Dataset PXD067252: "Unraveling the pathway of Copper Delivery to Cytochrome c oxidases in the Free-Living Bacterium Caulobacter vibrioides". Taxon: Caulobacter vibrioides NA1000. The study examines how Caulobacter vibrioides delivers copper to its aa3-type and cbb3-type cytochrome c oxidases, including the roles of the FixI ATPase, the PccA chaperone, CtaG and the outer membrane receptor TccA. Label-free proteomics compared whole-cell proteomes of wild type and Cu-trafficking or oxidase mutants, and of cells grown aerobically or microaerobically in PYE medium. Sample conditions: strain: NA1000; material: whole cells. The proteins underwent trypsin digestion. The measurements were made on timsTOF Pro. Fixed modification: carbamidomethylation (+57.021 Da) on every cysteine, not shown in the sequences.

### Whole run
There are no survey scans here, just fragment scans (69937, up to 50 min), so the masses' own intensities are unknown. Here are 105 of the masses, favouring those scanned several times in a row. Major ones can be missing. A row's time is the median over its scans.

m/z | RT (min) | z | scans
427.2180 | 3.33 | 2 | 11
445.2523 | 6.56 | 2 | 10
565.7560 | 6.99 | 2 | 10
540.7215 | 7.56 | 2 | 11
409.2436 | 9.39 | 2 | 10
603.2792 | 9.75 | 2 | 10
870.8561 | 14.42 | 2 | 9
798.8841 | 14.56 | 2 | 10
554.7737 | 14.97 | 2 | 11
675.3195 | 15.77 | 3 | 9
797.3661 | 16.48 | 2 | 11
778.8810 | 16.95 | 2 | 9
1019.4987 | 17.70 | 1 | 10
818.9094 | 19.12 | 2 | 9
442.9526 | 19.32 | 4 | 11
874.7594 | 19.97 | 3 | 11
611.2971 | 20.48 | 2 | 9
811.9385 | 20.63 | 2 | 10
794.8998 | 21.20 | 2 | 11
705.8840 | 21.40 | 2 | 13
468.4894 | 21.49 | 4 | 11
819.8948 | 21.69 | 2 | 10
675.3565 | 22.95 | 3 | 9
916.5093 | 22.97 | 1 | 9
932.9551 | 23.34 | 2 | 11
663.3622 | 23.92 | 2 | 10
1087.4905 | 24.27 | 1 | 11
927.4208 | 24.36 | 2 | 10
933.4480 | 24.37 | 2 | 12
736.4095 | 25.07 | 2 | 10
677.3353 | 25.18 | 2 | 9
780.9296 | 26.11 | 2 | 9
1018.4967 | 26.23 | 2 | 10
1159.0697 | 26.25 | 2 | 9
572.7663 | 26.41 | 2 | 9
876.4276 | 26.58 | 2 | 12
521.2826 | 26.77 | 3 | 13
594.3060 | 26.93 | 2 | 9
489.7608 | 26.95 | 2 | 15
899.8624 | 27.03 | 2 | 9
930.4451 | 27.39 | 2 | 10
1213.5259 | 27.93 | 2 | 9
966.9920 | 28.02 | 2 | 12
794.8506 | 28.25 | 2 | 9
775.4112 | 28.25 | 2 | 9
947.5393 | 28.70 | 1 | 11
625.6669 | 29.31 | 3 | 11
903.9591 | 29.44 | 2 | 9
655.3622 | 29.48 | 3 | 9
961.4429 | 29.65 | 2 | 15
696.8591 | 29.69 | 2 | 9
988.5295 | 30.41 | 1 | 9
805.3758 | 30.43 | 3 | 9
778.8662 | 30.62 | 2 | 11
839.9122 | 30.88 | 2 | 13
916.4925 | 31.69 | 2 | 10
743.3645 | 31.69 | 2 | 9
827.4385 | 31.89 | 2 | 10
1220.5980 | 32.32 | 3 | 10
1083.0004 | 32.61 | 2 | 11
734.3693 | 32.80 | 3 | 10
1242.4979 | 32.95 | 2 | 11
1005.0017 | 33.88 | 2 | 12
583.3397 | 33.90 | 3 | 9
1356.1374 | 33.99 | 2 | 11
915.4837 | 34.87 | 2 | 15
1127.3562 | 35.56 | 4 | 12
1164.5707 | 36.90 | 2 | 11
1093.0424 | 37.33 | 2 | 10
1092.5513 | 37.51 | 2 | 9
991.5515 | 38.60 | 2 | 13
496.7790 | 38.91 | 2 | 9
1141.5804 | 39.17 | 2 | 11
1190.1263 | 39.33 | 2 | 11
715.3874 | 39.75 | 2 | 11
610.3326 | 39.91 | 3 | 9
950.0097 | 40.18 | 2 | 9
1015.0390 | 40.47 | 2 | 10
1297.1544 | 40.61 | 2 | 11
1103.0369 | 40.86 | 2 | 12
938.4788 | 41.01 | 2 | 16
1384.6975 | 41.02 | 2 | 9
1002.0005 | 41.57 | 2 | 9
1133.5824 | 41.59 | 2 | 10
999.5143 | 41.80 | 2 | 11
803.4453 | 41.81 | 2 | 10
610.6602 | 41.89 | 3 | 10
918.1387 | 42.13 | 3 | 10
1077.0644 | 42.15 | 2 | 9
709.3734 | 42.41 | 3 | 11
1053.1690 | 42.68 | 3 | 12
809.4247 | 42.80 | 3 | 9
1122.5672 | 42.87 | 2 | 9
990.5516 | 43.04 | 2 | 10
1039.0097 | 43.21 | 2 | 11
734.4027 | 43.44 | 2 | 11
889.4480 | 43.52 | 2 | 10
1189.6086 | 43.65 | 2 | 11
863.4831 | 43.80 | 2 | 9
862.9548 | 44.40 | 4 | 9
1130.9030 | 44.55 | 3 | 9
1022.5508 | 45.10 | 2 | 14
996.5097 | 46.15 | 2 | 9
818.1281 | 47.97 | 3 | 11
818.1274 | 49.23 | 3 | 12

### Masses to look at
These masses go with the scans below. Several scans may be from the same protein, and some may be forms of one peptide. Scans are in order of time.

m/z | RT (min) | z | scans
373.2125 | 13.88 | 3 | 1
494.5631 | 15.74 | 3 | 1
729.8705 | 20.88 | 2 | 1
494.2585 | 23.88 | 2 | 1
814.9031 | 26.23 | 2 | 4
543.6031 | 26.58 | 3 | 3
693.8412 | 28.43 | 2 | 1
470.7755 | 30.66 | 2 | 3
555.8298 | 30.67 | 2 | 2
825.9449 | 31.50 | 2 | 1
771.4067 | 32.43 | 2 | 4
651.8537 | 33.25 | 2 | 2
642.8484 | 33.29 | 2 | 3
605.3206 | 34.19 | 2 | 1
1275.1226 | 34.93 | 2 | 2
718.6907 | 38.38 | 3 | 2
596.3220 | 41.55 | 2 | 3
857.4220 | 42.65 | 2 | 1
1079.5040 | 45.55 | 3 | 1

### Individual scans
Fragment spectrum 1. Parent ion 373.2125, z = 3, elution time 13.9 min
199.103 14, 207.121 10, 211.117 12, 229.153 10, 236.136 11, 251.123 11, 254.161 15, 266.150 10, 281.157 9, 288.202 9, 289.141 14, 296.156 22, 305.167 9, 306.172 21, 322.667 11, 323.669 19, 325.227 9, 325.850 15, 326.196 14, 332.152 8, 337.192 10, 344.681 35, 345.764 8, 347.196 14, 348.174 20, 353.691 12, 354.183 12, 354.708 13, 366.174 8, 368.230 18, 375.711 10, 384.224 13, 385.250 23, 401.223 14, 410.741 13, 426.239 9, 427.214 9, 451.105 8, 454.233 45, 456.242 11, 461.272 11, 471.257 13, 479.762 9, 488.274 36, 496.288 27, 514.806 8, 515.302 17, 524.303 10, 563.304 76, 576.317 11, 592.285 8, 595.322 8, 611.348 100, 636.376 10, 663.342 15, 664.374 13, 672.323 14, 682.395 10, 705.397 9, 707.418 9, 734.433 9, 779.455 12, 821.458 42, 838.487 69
Candidates, best first:
1) AAHARPEPLR (prob. 99%)
From: Amylosucrase SucB (CCNA_01193, A0A0H3C6Q6)
Annotated peaks: 288.20 -> y2, 306.17 -> y5++, 325.85 -> y8+++, 368.23 -> y3-NH3, 375.71 -> y6-NH3++, 384.22 -> y6++, 385.25 -> y3, 410.74 -> y7-H2O++, 479.76 -> y8-NH3++, 488.27 -> y8++, 496.29 -> y4-H2O, 611.35 -> y5, 821.46 -> y7-NH3, 838.49 -> y7

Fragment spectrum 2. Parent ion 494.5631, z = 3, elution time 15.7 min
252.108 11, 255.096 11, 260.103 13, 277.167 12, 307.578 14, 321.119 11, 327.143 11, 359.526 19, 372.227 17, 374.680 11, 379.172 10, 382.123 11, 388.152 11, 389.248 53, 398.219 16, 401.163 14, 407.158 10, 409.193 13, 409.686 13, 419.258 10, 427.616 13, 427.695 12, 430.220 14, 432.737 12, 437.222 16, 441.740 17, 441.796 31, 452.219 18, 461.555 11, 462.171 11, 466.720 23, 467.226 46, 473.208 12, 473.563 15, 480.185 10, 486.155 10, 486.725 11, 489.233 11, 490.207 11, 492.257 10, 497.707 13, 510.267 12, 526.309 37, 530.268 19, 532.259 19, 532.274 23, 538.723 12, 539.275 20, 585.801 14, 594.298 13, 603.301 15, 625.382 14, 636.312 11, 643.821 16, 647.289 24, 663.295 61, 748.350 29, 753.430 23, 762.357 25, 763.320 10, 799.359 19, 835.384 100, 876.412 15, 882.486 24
Candidates, best first:
1) EM[Oxidation]EGHEQVHLTR (prob. 99%)
From: 3-demethoxyubiquinol 3-hydroxylase (coq7, A0A0H3C8N7)
Annotated peaks: 359.53 -> y9+++, 372.23 -> y3-NH3, 389.25 -> y3, 432.74 -> y7-H2O++, 441.74 -> y7++, 510.27 -> y8++, 526.31 -> y4, 530.27 -> y9-NH3++, 594.30 -> y10-H2O++, 603.30 -> y10++, 625.38 -> y5, 753.43 -> y6, 882.49 -> y7

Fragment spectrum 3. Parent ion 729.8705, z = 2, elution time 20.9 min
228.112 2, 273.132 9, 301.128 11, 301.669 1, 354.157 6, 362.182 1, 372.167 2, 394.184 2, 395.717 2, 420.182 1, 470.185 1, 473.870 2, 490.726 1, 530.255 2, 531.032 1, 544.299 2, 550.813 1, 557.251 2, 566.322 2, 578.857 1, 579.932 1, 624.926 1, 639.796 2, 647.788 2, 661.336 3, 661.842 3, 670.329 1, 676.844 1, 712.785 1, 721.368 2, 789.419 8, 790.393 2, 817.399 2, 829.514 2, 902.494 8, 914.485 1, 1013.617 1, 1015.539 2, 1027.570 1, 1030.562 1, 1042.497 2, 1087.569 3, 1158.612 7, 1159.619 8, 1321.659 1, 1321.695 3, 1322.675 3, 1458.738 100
Candidates, best first:
1) HYAGQIEELKDR (prob. 99%)
From: 3-demethoxyubiquinol 3-hydroxylase (coq7, A0A0H3C8N7)
Annotated peaks: 273.13 -> a2, 301.13 -> b2, 354.16 -> b3-H2O, 372.17 -> b3, 544.30 -> y9++, 557.25 -> b5, 661.34 -> y11++, 661.84 -> y11++ iso1, 670.33 -> b6, 721.37 -> prec-NH3++, 789.42 -> y6, 902.49 -> y7, 1030.56 -> y8, 1087.57 -> y9, 1158.61 -> y10, 1159.62 -> y10 iso1, 1321.66 -> y11, 1458.74 -> prec

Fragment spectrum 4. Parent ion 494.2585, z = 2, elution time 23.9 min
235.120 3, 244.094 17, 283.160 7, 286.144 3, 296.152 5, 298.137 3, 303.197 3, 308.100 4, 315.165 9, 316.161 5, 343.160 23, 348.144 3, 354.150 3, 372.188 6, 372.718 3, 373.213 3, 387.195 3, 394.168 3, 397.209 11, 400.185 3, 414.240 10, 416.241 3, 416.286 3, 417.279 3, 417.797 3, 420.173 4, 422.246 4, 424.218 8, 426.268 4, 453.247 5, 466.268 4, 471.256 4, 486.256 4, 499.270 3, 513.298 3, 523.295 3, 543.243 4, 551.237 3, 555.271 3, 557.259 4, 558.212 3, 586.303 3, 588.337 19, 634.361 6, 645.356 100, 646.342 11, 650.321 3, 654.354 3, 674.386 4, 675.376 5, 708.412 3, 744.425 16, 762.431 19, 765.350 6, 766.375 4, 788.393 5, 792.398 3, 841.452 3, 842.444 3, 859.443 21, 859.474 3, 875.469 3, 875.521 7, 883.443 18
Candidates, best first:
1) GADVGGDLVGK (prob. 99%)
From: K(+)-insensitive pyrophosphate-energized proton pump (hppA, Q9A8J0)
Annotated peaks: 244.09 -> b3, 303.20 -> y3, 315.17 -> a4, 343.16 -> b4, 372.19 -> a5, 372.72 -> y8++, 400.19 -> b5, 416.29 -> y4, 513.30 -> y5-H2O, 588.34 -> y6, 645.36 -> y7, 744.43 -> y8, 766.38 -> b9-H2O, 841.45 -> y9-H2O, 859.44 -> y9

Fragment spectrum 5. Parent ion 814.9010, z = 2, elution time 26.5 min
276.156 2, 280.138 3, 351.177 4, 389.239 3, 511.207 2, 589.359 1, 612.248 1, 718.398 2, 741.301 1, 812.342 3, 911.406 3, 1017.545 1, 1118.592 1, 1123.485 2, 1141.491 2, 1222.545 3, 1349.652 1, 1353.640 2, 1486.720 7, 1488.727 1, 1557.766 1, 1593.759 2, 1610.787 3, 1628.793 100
Candidates, best first:
1) AAHACTEAVETVIEK (prob. 99%)
From: 3-demethoxyubiquinol 3-hydroxylase (coq7, A0A0H3C8N7)
Annotated peaks: 276.16 -> y2, 280.14 -> b3, 351.18 -> b4, 389.24 -> y3, 511.21 -> b5, 589.36 -> y5, 612.25 -> b6, 718.40 -> y6, 741.30 -> b7, 812.34 -> b8, 911.41 -> b9, 1017.55 -> y9, 1118.59 -> y10, 1123.49 -> b11-H2O, 1141.49 -> b11, 1222.55 -> b12-H2O, 1349.65 -> y12, 1353.64 -> b13, 1486.72 -> y13, 1557.77 -> y14, 1628.79 -> prec

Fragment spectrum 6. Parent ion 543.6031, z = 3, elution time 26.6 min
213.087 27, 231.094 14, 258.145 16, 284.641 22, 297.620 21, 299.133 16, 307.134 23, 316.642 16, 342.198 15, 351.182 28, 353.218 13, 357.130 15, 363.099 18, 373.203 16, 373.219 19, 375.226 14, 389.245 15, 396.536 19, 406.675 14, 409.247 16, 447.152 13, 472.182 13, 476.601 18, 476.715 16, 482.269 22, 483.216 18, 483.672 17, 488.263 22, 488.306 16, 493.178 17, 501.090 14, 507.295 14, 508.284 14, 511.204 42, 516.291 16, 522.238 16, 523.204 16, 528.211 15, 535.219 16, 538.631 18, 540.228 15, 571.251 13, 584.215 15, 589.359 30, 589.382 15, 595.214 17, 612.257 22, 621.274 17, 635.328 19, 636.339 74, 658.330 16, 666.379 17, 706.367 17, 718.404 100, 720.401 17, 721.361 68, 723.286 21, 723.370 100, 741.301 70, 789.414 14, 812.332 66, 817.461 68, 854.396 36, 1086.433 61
The same neutral mass as scan 5, in a different charge state and at about the same time. Shared peaks include scan 5's b4, b5, b6, b7, b8, y3, y5 and y6.
Candidates, best first:
1) AAHACTEAVETVIEK (prob. 99%)
From: 3-demethoxyubiquinol 3-hydroxylase (coq7, A0A0H3C8N7)
Annotated peaks: 258.15 -> y2-H2O, 351.18 -> b4, 389.25 -> y3, 406.68 -> b8++, 483.22 -> a5, 488.31 -> y4, 511.20 -> b5, 571.25 -> b11++, 589.36 -> y5, 612.26 -> b6, 718.40 -> y6, 723.29 -> b7-H2O, 741.30 -> b7, 812.33 -> b8, 817.46 -> y7

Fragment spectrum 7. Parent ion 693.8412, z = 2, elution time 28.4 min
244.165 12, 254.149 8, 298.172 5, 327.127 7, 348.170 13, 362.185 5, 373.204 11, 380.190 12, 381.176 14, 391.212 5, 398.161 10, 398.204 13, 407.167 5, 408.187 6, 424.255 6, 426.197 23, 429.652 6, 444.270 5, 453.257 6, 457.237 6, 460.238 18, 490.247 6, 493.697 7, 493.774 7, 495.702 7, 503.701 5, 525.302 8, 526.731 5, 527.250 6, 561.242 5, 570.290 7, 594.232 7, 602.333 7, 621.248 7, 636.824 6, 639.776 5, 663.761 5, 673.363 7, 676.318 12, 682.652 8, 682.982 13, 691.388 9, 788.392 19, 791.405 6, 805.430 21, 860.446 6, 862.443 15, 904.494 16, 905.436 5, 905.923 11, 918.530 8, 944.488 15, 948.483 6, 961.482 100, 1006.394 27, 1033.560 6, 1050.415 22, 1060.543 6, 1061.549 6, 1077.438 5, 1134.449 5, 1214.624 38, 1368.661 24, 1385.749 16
Candidates, best first:
1) DGPGVTALTDSPEK (prob. 99%)
From: 2-dehydro-3-deoxygalactonokinase (CCNA_00826, A0A0H3C6M3)
Annotated peaks: 254.15 -> PGV internal, 327.13 -> b4, 373.20 -> y3, 398.20 -> a5, 408.19 -> b5-H2O, 426.20 -> b5, 460.24 -> y4, 527.25 -> b6, 676.32 -> y6, 860.45 -> y8, 961.48 -> y9, 1060.54 -> y10, 1061.55 -> y10 iso1, 1214.62 -> y12

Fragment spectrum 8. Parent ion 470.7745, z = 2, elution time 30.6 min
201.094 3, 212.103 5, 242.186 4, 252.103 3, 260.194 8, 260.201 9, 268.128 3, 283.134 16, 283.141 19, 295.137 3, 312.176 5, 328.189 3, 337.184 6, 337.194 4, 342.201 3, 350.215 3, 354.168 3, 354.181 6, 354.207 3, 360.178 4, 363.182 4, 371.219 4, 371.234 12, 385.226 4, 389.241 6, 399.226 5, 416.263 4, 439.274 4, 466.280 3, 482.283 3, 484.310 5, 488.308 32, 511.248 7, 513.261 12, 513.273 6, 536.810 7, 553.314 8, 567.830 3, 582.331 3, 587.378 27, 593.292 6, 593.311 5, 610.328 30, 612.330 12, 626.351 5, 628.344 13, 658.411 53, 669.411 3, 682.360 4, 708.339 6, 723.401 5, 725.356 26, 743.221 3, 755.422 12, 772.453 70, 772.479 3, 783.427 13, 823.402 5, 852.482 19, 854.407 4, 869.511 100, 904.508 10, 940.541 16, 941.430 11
Candidates, best first:
1) APNAVVEIK (prob. 99%)
From: 2-dehydro-3-deoxyphosphooctonate aldolase (kdsA, B8H5A9)
Annotated peaks: 212.10 -> PN internal, 242.19 -> y2-H2O, 260.19 -> y2, 283.14 -> b3, 328.19 -> VVE internal, 342.20 -> VEI internal, 354.18 -> b4, 371.23 -> y3-H2O, 389.24 -> y3, 399.23 -> AVVE internal, 488.31 -> y4, 587.38 -> y5, 658.41 -> y6, 755.42 -> y7-NH3, 772.45 -> y7, 852.48 -> y8-NH3, 869.51 -> y8

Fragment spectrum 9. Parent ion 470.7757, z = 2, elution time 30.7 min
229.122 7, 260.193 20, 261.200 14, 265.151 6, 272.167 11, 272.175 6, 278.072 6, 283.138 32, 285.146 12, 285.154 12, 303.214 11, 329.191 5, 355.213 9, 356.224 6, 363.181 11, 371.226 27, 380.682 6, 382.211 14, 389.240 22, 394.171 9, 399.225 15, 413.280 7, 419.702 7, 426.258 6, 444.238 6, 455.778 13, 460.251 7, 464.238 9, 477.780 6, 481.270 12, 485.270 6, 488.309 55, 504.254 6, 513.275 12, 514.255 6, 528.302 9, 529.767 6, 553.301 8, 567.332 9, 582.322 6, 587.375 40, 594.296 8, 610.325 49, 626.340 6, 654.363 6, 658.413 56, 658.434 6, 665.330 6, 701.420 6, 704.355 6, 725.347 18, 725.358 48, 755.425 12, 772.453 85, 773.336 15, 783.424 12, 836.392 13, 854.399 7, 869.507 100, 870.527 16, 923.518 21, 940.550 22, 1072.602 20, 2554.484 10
The same precursor as scan 8 and at about the same time. Shared peaks include that scan's b3, y2, y3, y4, y5, y6, y7 and y8.
Candidates, best first:
1) APNAVVEIK (prob. 99%)
From: 2-dehydro-3-deoxyphosphooctonate aldolase (kdsA, B8H5A9)
Annotated peaks: 260.19 -> y2, 283.14 -> b3, 285.15 -> NAV internal, 371.23 -> y3-H2O, 389.24 -> y3, 399.23 -> AVVE internal, 426.26 -> y8-H2O++, 488.31 -> y4, 587.38 -> y5, 658.41 -> y6, 755.43 -> y7-NH3, 772.45 -> y7, 869.51 -> y8, 940.55 -> prec

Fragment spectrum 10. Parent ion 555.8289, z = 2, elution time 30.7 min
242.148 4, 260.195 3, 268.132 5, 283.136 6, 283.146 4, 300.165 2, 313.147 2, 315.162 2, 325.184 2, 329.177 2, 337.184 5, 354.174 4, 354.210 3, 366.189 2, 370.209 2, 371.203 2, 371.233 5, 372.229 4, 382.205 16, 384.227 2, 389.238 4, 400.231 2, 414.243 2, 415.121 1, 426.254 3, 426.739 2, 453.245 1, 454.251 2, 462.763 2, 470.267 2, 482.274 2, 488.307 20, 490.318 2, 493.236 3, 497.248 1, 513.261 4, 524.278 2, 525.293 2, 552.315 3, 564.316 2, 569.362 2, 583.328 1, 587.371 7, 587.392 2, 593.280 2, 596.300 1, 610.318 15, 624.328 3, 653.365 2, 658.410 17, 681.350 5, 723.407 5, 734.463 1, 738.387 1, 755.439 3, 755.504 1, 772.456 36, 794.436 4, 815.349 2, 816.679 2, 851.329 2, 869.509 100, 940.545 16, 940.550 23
Against scan 9, the neutral mass is about 170.11 Da heavier. Recurring here: that scan's y2, y3, y4, y5, y6, y7 and y8. Moved by the same mass: scan 9's b3 to 453.25 (b5 here).
Candidates, best first:
1) AVAPNAVVEIK (prob. 99%)
From: 2-dehydro-3-deoxyphosphooctonate aldolase (kdsA, B8H5A9)
Annotated peaks: 242.15 -> b3, 260.20 -> y2, 283.14 -> APN internal, 354.17 -> APNA internal, 371.23 -> y3-H2O, 382.21 -> VAPN internal, 389.24 -> y3, 426.25 -> y8-H2O++, 426.74 -> y8-NH3++, 453.25 -> b5, 488.31 -> y4, 524.28 -> b6, 569.36 -> y5-H2O, 587.37 -> y5, 610.32 -> PNAVVE internal, 658.41 -> y6, 755.44 -> y7-NH3, 772.46 -> y7, 869.51 -> y8, 940.55 -> y9

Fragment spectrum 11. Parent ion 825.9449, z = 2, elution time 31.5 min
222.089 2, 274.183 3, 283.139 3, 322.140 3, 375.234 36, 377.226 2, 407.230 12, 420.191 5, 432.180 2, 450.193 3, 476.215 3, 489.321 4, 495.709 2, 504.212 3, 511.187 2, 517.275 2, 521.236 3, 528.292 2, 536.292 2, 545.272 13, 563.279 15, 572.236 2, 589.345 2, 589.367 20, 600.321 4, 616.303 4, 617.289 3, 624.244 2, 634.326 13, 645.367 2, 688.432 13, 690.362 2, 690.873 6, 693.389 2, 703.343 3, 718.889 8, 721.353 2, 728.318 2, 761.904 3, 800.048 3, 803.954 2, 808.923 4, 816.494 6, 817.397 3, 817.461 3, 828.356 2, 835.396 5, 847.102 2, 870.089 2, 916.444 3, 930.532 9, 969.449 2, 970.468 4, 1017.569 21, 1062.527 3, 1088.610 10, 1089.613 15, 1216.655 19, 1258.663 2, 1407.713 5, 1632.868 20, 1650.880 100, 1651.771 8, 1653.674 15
Candidates, best first:
1) LTGYQASNQVTITVR (prob. 99%)
From: SIMPL family protein (CCNA_02378, A0A0H3CAI1)
Annotated peaks: 274.18 -> y2, 322.14 -> TGY internal, 375.23 -> y3, 536.29 -> y10-NH3++, 545.27 -> b5-H2O, 563.28 -> b5, 589.37 -> y5, 600.32 -> y11-NH3++, 616.30 -> b6-H2O, 617.29 -> b6-NH3, 634.33 -> b6, 688.43 -> y6, 690.36 -> y12++, 703.34 -> b7-H2O, 718.89 -> y13++, 721.35 -> b7, 816.49 -> y7, 817.40 -> b8-H2O, 835.40 -> b8, 930.53 -> y8, 1017.57 -> y9, 1062.53 -> b10, 1088.61 -> y10, 1216.66 -> y11, 1258.66 -> b12-H2O, 1650.88 -> prec

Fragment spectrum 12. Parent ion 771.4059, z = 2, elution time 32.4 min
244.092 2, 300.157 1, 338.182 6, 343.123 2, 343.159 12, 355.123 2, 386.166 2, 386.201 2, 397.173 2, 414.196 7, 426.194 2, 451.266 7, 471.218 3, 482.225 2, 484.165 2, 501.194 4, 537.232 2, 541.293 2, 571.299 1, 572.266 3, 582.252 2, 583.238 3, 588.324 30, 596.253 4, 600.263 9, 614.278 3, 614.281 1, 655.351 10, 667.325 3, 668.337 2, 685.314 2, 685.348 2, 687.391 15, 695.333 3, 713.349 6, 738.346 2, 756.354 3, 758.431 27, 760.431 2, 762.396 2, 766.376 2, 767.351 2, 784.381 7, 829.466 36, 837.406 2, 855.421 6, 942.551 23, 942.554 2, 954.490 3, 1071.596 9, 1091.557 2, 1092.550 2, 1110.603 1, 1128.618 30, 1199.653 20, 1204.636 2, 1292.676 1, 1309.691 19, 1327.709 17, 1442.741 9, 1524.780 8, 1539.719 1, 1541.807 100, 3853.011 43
Candidates, best first:
1) VDQAGELAAVHIYR (prob. 99%)
From: 3-demethoxyubiquinol 3-hydroxylase (coq7, A0A0H3C8N7)
Annotated peaks: 244.09 -> DQ internal, 300.16 -> GEL internal, 338.18 -> y2, 343.16 -> b3, 386.17 -> QAGE internal, 386.20 -> a4, 397.17 -> b4-NH3, 414.20 -> b4, 451.27 -> y3, 471.22 -> b5, 571.30 -> y4-NH3, 572.27 -> a6, 582.25 -> b6-H2O, 583.24 -> b6-NH3, 588.32 -> y4, 600.26 -> b6, 655.35 -> y12-H2O++, 685.35 -> a7, 687.39 -> y5, 695.33 -> b7-H2O, 713.35 -> b7, 758.43 -> y6, 762.40 -> prec-H2O++, 766.38 -> b8-H2O, 767.35 -> b8-NH3, 784.38 -> b8, 829.47 -> y7, 837.41 -> b9-H2O, 855.42 -> b9, 942.55 -> y8, 954.49 -> b10, 1071.60 -> y9, 1091.56 -> b11, 1110.60 -> y10-H2O, 1128.62 -> y10, 1199.65 -> y11, 1204.64 -> b12, 1309.69 -> y12-H2O, 1327.71 -> y12, 1442.74 -> y13, 1541.81 -> prec

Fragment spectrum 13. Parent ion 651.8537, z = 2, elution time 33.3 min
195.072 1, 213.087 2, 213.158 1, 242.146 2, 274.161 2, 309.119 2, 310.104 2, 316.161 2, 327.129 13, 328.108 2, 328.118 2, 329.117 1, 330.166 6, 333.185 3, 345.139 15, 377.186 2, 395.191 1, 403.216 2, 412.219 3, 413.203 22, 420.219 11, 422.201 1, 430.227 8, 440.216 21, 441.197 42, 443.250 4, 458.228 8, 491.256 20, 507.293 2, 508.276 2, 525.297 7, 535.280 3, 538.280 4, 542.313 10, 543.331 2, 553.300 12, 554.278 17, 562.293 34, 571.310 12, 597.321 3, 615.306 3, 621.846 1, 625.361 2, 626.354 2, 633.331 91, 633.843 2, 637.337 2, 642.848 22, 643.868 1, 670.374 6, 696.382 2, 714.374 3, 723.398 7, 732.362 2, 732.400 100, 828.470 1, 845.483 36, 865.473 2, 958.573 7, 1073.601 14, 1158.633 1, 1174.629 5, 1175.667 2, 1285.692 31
Candidates, best first:
1) QTDLLVAAASTGR (prob. 99%)
From: 2-dehydro-3-deoxyphosphooctonate aldolase (kdsA, B8H5A9)
Annotated peaks: 213.09 -> b2-NH3, 213.16 -> LV internal, 316.16 -> y3-NH3, 327.13 -> b3-H2O, 328.12 -> b3-NH3, 330.17 -> TDL internal, 333.19 -> y3, 345.14 -> b3, 420.22 -> y4, 430.23 -> a4, 440.22 -> b4-H2O, 441.20 -> b4-NH3, 443.25 -> TDLL internal, 458.23 -> b4, 491.26 -> y5, 553.30 -> b5-H2O, 554.28 -> b5-NH3, 562.29 -> y6, 571.31 -> b5, 633.33 -> y7, 642.85 -> prec-H2O++, 670.37 -> b6, 723.40 -> b7-H2O, 732.40 -> y8, 845.48 -> y9, 865.47 -> b9-H2O, 958.57 -> y10, 1073.60 -> y11, 1174.63 -> y12

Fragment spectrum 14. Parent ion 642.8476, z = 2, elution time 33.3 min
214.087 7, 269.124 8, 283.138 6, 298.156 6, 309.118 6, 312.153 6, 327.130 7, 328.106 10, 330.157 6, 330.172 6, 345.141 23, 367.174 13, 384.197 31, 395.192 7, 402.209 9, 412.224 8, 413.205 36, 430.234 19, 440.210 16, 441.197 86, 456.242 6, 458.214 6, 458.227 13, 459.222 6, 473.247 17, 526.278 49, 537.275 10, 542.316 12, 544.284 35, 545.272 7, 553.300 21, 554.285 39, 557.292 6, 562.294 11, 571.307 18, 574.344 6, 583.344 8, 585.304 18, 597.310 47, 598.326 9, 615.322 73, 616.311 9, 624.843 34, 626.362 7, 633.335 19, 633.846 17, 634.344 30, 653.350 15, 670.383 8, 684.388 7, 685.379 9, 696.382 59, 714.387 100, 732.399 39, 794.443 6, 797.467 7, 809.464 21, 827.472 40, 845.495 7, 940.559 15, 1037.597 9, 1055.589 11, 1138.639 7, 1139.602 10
Compared with scan 13, the neutral mass is about 18.01 Da lighter. Shared peaks include that scan's b3, b4, b5 and b6. Shifted by that mass: that scan's y4 to 402.21, y5 to 473.25, y6 to 544.28, y7 to 615.32, y8 to 714.39.
Candidates, best first:
1) QTDLLVAAAST[Dehydrated]GR (prob. 55%)
2) QTDLLVAAAS[Dehydrated]TGR (prob. 30%)
The fragments leave the site open.
From: 2-dehydro-3-deoxyphosphooctonate aldolase (kdsA, B8H5A9)
Annotated peaks for the first candidate: 298.16 -> y3-NH3, 327.13 -> b3-H2O, 345.14 -> b3, 384.20 -> y4-H2O, 402.21 -> y4, 440.21 -> b4-H2O, 441.20 -> b4-NH3, 458.23 -> b4, 473.25 -> y5, 526.28 -> y6-H2O, 544.28 -> y6, 553.30 -> b5-H2O, 554.29 -> b5-NH3, 571.31 -> b5, 597.31 -> y7-H2O, 615.32 -> y7, 633.85 -> prec-H2O++, 634.34 -> prec-NH3++, 653.35 -> b6-NH3, 670.38 -> b6, 696.38 -> y8-H2O, 714.39 -> y8, 794.44 -> b8-H2O, 809.46 -> y9-H2O, 827.47 -> y9, 940.56 -> y10, 1055.59 -> y11, 1139.60 -> y12-NH3

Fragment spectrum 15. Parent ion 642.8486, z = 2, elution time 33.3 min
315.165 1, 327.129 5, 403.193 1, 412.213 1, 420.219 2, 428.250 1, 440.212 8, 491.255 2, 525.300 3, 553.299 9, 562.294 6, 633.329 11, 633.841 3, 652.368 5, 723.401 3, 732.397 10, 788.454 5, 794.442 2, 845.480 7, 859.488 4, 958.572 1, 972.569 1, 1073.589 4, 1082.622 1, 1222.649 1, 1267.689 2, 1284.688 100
Relative to scan 13, the neutral mass is about 18.01 Da lighter. The peaks in common include scan 13's y4, y5, y6, y7, y8, y9, y10 and y11. Shifted by that mass: scan 13's b3 to 327.13, b4 to 440.21, b5 to 553.30, b6 to 652.37.
Candidates, best first:
1) QT[Dehydrated]DLLVAAASTGR (prob. 85%)
From: 2-dehydro-3-deoxyphosphooctonate aldolase (kdsA, B8H5A9)
Annotated peaks: 327.13 -> b3, 403.19 -> y4-NH3, 420.22 -> y4, 440.21 -> b4, 491.26 -> y5, 525.30 -> a5, 553.30 -> b5, 562.29 -> y6, 633.33 -> y7, 633.84 -> prec-H2O++, 652.37 -> b6, 723.40 -> b7, 732.40 -> y8, 794.44 -> b8, 845.48 -> y9, 958.57 -> y10, 1073.59 -> y11, 1284.69 -> prec

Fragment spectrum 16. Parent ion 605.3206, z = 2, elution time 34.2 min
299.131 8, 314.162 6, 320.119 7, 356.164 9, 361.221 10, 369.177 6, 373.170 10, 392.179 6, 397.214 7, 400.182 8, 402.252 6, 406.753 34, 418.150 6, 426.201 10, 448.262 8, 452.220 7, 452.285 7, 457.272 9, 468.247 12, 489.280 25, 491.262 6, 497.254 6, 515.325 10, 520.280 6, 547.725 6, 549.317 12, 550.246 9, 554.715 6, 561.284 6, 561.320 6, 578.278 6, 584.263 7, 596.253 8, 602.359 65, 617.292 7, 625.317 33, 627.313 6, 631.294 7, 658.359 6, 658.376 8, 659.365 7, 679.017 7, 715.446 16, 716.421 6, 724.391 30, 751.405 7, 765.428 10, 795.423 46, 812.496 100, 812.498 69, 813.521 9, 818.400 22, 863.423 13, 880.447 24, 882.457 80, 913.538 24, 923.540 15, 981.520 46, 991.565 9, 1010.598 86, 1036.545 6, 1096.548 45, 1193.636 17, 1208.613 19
Candidates, best first:
1) IDVSAVYEVSK (prob. 99%)
From: SIMPL family protein (CCNA_02378, A0A0H3CAI1)
Annotated peaks: 373.17 -> DVSA internal, 392.18 -> VYE internal, 397.21 -> b4-H2O, 468.25 -> b5-H2O, 491.26 -> y9++, 625.32 -> y5, 724.39 -> y6, 795.42 -> y7, 882.46 -> y8, 981.52 -> y9, 1096.55 -> y10
Likely also present: ATGVDYSILGGR [z=2] - 515.33 -> y5, 602.36 -> y6, 765.43 -> y7, 880.45 -> y8, 1036.55 -> y10

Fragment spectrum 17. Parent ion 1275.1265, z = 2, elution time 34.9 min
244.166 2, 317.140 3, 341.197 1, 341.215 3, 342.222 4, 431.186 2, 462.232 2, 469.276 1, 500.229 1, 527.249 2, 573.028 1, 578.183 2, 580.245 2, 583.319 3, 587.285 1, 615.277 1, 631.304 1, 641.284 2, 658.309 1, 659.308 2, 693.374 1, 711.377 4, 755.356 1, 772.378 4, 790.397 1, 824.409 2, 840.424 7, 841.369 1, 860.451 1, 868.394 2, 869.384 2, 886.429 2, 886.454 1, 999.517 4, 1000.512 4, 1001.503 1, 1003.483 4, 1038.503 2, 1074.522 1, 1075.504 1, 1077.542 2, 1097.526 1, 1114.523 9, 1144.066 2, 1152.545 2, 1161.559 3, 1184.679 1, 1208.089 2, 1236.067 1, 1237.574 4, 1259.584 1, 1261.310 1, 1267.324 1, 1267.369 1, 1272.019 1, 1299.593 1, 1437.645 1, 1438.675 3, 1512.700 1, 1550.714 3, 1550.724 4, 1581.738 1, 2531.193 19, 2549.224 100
Candidates, best first:
1) DIQTSNLNLNAQYAYEQNQPPK (prob. 90%)
From: SIMPL family protein (CCNA_02378, A0A0H3CAI1)
Annotated peaks: 244.17 -> y2, 341.22 -> y3, 431.19 -> QTSN internal, 469.28 -> y4, 527.25 -> b5-H2O, 583.32 -> y5, 631.30 -> a6, 641.28 -> b6-H2O, 659.31 -> b6, 711.38 -> y6, 755.36 -> b7-NH3, 772.38 -> b7, 840.42 -> y7, 886.43 -> b8, 999.52 -> b9, 1000.51 -> b9 iso1, 1003.48 -> y8, 1074.52 -> y9, 1152.55 -> y20-NH3++, 1237.57 -> y10, 1550.72 -> y13, 2549.22 -> prec

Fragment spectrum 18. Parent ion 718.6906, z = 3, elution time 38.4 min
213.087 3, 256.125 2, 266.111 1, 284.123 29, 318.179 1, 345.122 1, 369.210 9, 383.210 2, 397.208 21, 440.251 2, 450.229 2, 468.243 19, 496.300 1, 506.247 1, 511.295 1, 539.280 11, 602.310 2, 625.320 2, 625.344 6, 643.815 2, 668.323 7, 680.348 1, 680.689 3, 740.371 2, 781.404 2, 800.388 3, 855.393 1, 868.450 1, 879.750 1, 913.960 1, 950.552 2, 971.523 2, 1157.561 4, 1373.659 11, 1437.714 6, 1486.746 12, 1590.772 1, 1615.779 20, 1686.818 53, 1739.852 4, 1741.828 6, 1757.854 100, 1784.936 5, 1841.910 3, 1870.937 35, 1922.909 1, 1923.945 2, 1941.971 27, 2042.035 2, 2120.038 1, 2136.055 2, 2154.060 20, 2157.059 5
Candidates, best first:
1) DPALAAELSQFRDDELAHR (prob. 99%)
From: 3-demethoxyubiquinol 3-hydroxylase (coq7, A0A0H3C8N7)
Annotated peaks: 213.09 -> b2, 256.13 -> a3, 266.11 -> b3-H2O, 284.12 -> b3, 369.21 -> a4, 383.21 -> y3, 397.21 -> b4, 440.25 -> a5, 450.23 -> b5-H2O, 468.24 -> b5, 496.30 -> y4, 506.25 -> y8++, 539.28 -> b6, 625.34 -> y5, 643.82 -> y10++, 668.32 -> b7, 680.35 -> y18+++, 740.37 -> y6, 781.40 -> b8, 855.39 -> y7, 868.45 -> b9, 1373.66 -> y11, 1486.75 -> y12, 1615.78 -> y13, 1686.82 -> y14, 1739.85 -> y15-H2O, 1757.85 -> y15, 1870.94 -> y16, 1923.95 -> y17-H2O, 1941.97 -> y17, 2154.06 -> prec

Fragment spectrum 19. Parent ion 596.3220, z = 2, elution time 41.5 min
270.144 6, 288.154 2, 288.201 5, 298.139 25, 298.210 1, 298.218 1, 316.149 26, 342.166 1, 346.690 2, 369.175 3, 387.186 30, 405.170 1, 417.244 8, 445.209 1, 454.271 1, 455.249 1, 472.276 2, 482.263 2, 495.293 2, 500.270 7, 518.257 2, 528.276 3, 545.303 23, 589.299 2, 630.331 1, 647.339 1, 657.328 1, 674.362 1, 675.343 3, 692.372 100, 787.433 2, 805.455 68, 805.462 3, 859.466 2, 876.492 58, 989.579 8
Candidates, best first:
1) DSLAIFQEIR (prob. 99%)
From: 2-dehydro-3-deoxyphosphooctonate aldolase (kdsA, B8H5A9)
Annotated peaks: 288.15 -> a3, 288.20 -> y2, 298.14 -> b3-H2O, 298.21 -> LAI internal, 316.15 -> b3, 346.69 -> y5++, 369.18 -> b4-H2O, 387.19 -> b4, 417.24 -> y3, 472.28 -> a5, 482.26 -> b5-H2O, 495.29 -> y8++, 500.27 -> b5, 518.26 -> IFQE internal, 528.28 -> y4-NH3, 545.30 -> y4, 647.34 -> b6, 674.36 -> y5-H2O, 675.34 -> y5-NH3, 692.37 -> y5, 805.46 -> y6, 859.47 -> y7-NH3, 876.49 -> y7, 989.58 -> y8

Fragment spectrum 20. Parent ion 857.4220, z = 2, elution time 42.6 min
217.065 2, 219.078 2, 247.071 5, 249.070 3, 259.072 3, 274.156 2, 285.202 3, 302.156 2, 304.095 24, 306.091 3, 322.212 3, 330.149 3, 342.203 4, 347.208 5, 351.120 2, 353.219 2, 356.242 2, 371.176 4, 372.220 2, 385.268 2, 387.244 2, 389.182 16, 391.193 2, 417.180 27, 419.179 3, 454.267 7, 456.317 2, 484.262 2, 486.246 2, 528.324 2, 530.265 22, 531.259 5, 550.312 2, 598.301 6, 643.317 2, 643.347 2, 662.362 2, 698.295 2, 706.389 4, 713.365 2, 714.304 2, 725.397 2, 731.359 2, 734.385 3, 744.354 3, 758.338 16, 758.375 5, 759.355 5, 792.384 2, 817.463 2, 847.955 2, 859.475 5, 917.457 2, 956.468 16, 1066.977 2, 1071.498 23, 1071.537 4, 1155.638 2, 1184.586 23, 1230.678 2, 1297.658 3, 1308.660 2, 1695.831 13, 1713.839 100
Candidates, best first:
1) DMGLILDVVCNHTAR (prob. 99%)
From: Amylosucrase SucB (CCNA_01193, A0A0H3C6Q6)
Annotated peaks: 219.08 -> a2, 247.07 -> b2, 304.10 -> b3, 342.20 -> ILD internal, 347.21 -> y3, 389.18 -> a4, 417.18 -> b4, 484.26 -> y4, 530.27 -> b5, 598.30 -> y5, 643.35 -> b6, 725.40 -> y13-H2O++, 734.39 -> y13++, 758.34 -> y6, 758.38 -> b7, 956.47 -> y8, 1071.50 -> y9, 1184.59 -> y10, 1297.66 -> y11, 1713.84 -> prec

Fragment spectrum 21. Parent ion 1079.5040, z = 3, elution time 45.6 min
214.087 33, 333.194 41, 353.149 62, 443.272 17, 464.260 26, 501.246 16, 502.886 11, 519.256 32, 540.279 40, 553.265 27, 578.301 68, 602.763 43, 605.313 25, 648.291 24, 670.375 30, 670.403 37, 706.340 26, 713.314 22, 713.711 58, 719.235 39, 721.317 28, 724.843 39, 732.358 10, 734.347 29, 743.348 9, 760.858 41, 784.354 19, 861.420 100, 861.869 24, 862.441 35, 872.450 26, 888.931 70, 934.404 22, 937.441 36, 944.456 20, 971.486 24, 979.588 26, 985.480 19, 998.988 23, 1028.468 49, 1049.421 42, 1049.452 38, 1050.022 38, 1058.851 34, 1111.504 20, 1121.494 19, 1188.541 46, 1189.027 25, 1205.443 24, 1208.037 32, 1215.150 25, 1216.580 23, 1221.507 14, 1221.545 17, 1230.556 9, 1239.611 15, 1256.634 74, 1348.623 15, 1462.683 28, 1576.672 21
Candidates, best first:
1) AFQTAEGGVPSTNGMAAALAGLTADADGDCLGAR (prob. 60%)
From: Amylosucrase SucB (CCNA_01193, A0A0H3C6Q6), if the peptide is right
Annotated peaks: 501.25 -> b5-H2O, 519.26 -> b5, 648.29 -> b6, 861.42 -> b9, 934.40 -> y9, 1028.47 -> b11-NH3, 1049.42 -> y10, 1188.54 -> y25++, 1221.51 -> y12, 1462.68 -> y15

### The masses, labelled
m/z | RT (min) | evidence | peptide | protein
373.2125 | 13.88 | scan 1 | AAHARPEPLR | Amylosucrase SucB (A0A0H3C6Q6)
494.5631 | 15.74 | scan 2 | EM[Oxidation]EGHEQVHLTR | coq7
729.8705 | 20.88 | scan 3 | HYAGQIEELKDR | coq7
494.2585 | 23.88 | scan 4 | GADVGGDLVGK | hppA
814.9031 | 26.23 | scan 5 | AAHACTEAVETVIEK | coq7
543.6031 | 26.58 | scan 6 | AAHACTEAVETVIEK | coq7
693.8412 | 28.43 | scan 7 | DGPGVTALTDSPEK | 2-dehydro-3-deoxygalactonokinase (A0A0H3C6M3)
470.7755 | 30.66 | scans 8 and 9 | APNAVVEIK | kdsA
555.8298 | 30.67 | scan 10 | AVAPNAVVEIK | kdsA
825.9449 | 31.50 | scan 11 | LTGYQASNQVTITVR | SIMPL family protein (A0A0H3CAI1)
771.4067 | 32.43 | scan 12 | VDQAGELAAVHIYR | coq7
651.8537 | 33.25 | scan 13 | QTDLLVAAASTGR | kdsA
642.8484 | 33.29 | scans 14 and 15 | QT[Dehydrated]DLLVAAASTGR | kdsA
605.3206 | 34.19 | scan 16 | IDVSAVYEVSK | SIMPL family protein (A0A0H3CAI1)
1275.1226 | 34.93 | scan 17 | DIQTSNLNLNAQYAYEQNQPPK | SIMPL family protein (A0A0H3CAI1)
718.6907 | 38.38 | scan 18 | DPALAAELSQFRDDELAHR | coq7
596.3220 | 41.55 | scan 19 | DSLAIFQEIR | kdsA
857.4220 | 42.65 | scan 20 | DMGLILDVVCNHTAR | Amylosucrase SucB (A0A0H3C6Q6)
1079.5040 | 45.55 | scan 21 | AFQTAEGGVPSTNGMAAALAGLTADADGDCLGAR (uncertain) | Amylosucrase SucB (A0A0H3C6Q6), if the peptide is right

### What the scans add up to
- Scans 1 and 20: 2 peptides of Amylosucrase SucB (CCNA_01193, A0A0H3C6Q6). These scans cover residues 54-63 and 159-173 of its 609 residues. Scan 21 may belong here too.
- Scans 2, 3, 5, 6, 12 and 18: 5 peptides of 3-demethoxyubiquinol 3-hydroxylase (coq7, A0A0H3C8N7). These scans cover residues 24-37, 58-69 and 106-151 of its 186 residues.
- Scans 8, 9, 10, 13, 14, 15 and 19: 4 peptides of 2-dehydro-3-deoxyphosphooctonate aldolase (kdsA, B8H5A9). These scans cover residues 6-16, 88-97 and 133-145 of its 287 residues.
- Scans 11, 16 and 17: 3 peptides of SIMPL family protein (CCNA_02378, A0A0H3CAI1). These scans cover residues 98-134 and 238-248 of its 248 residues.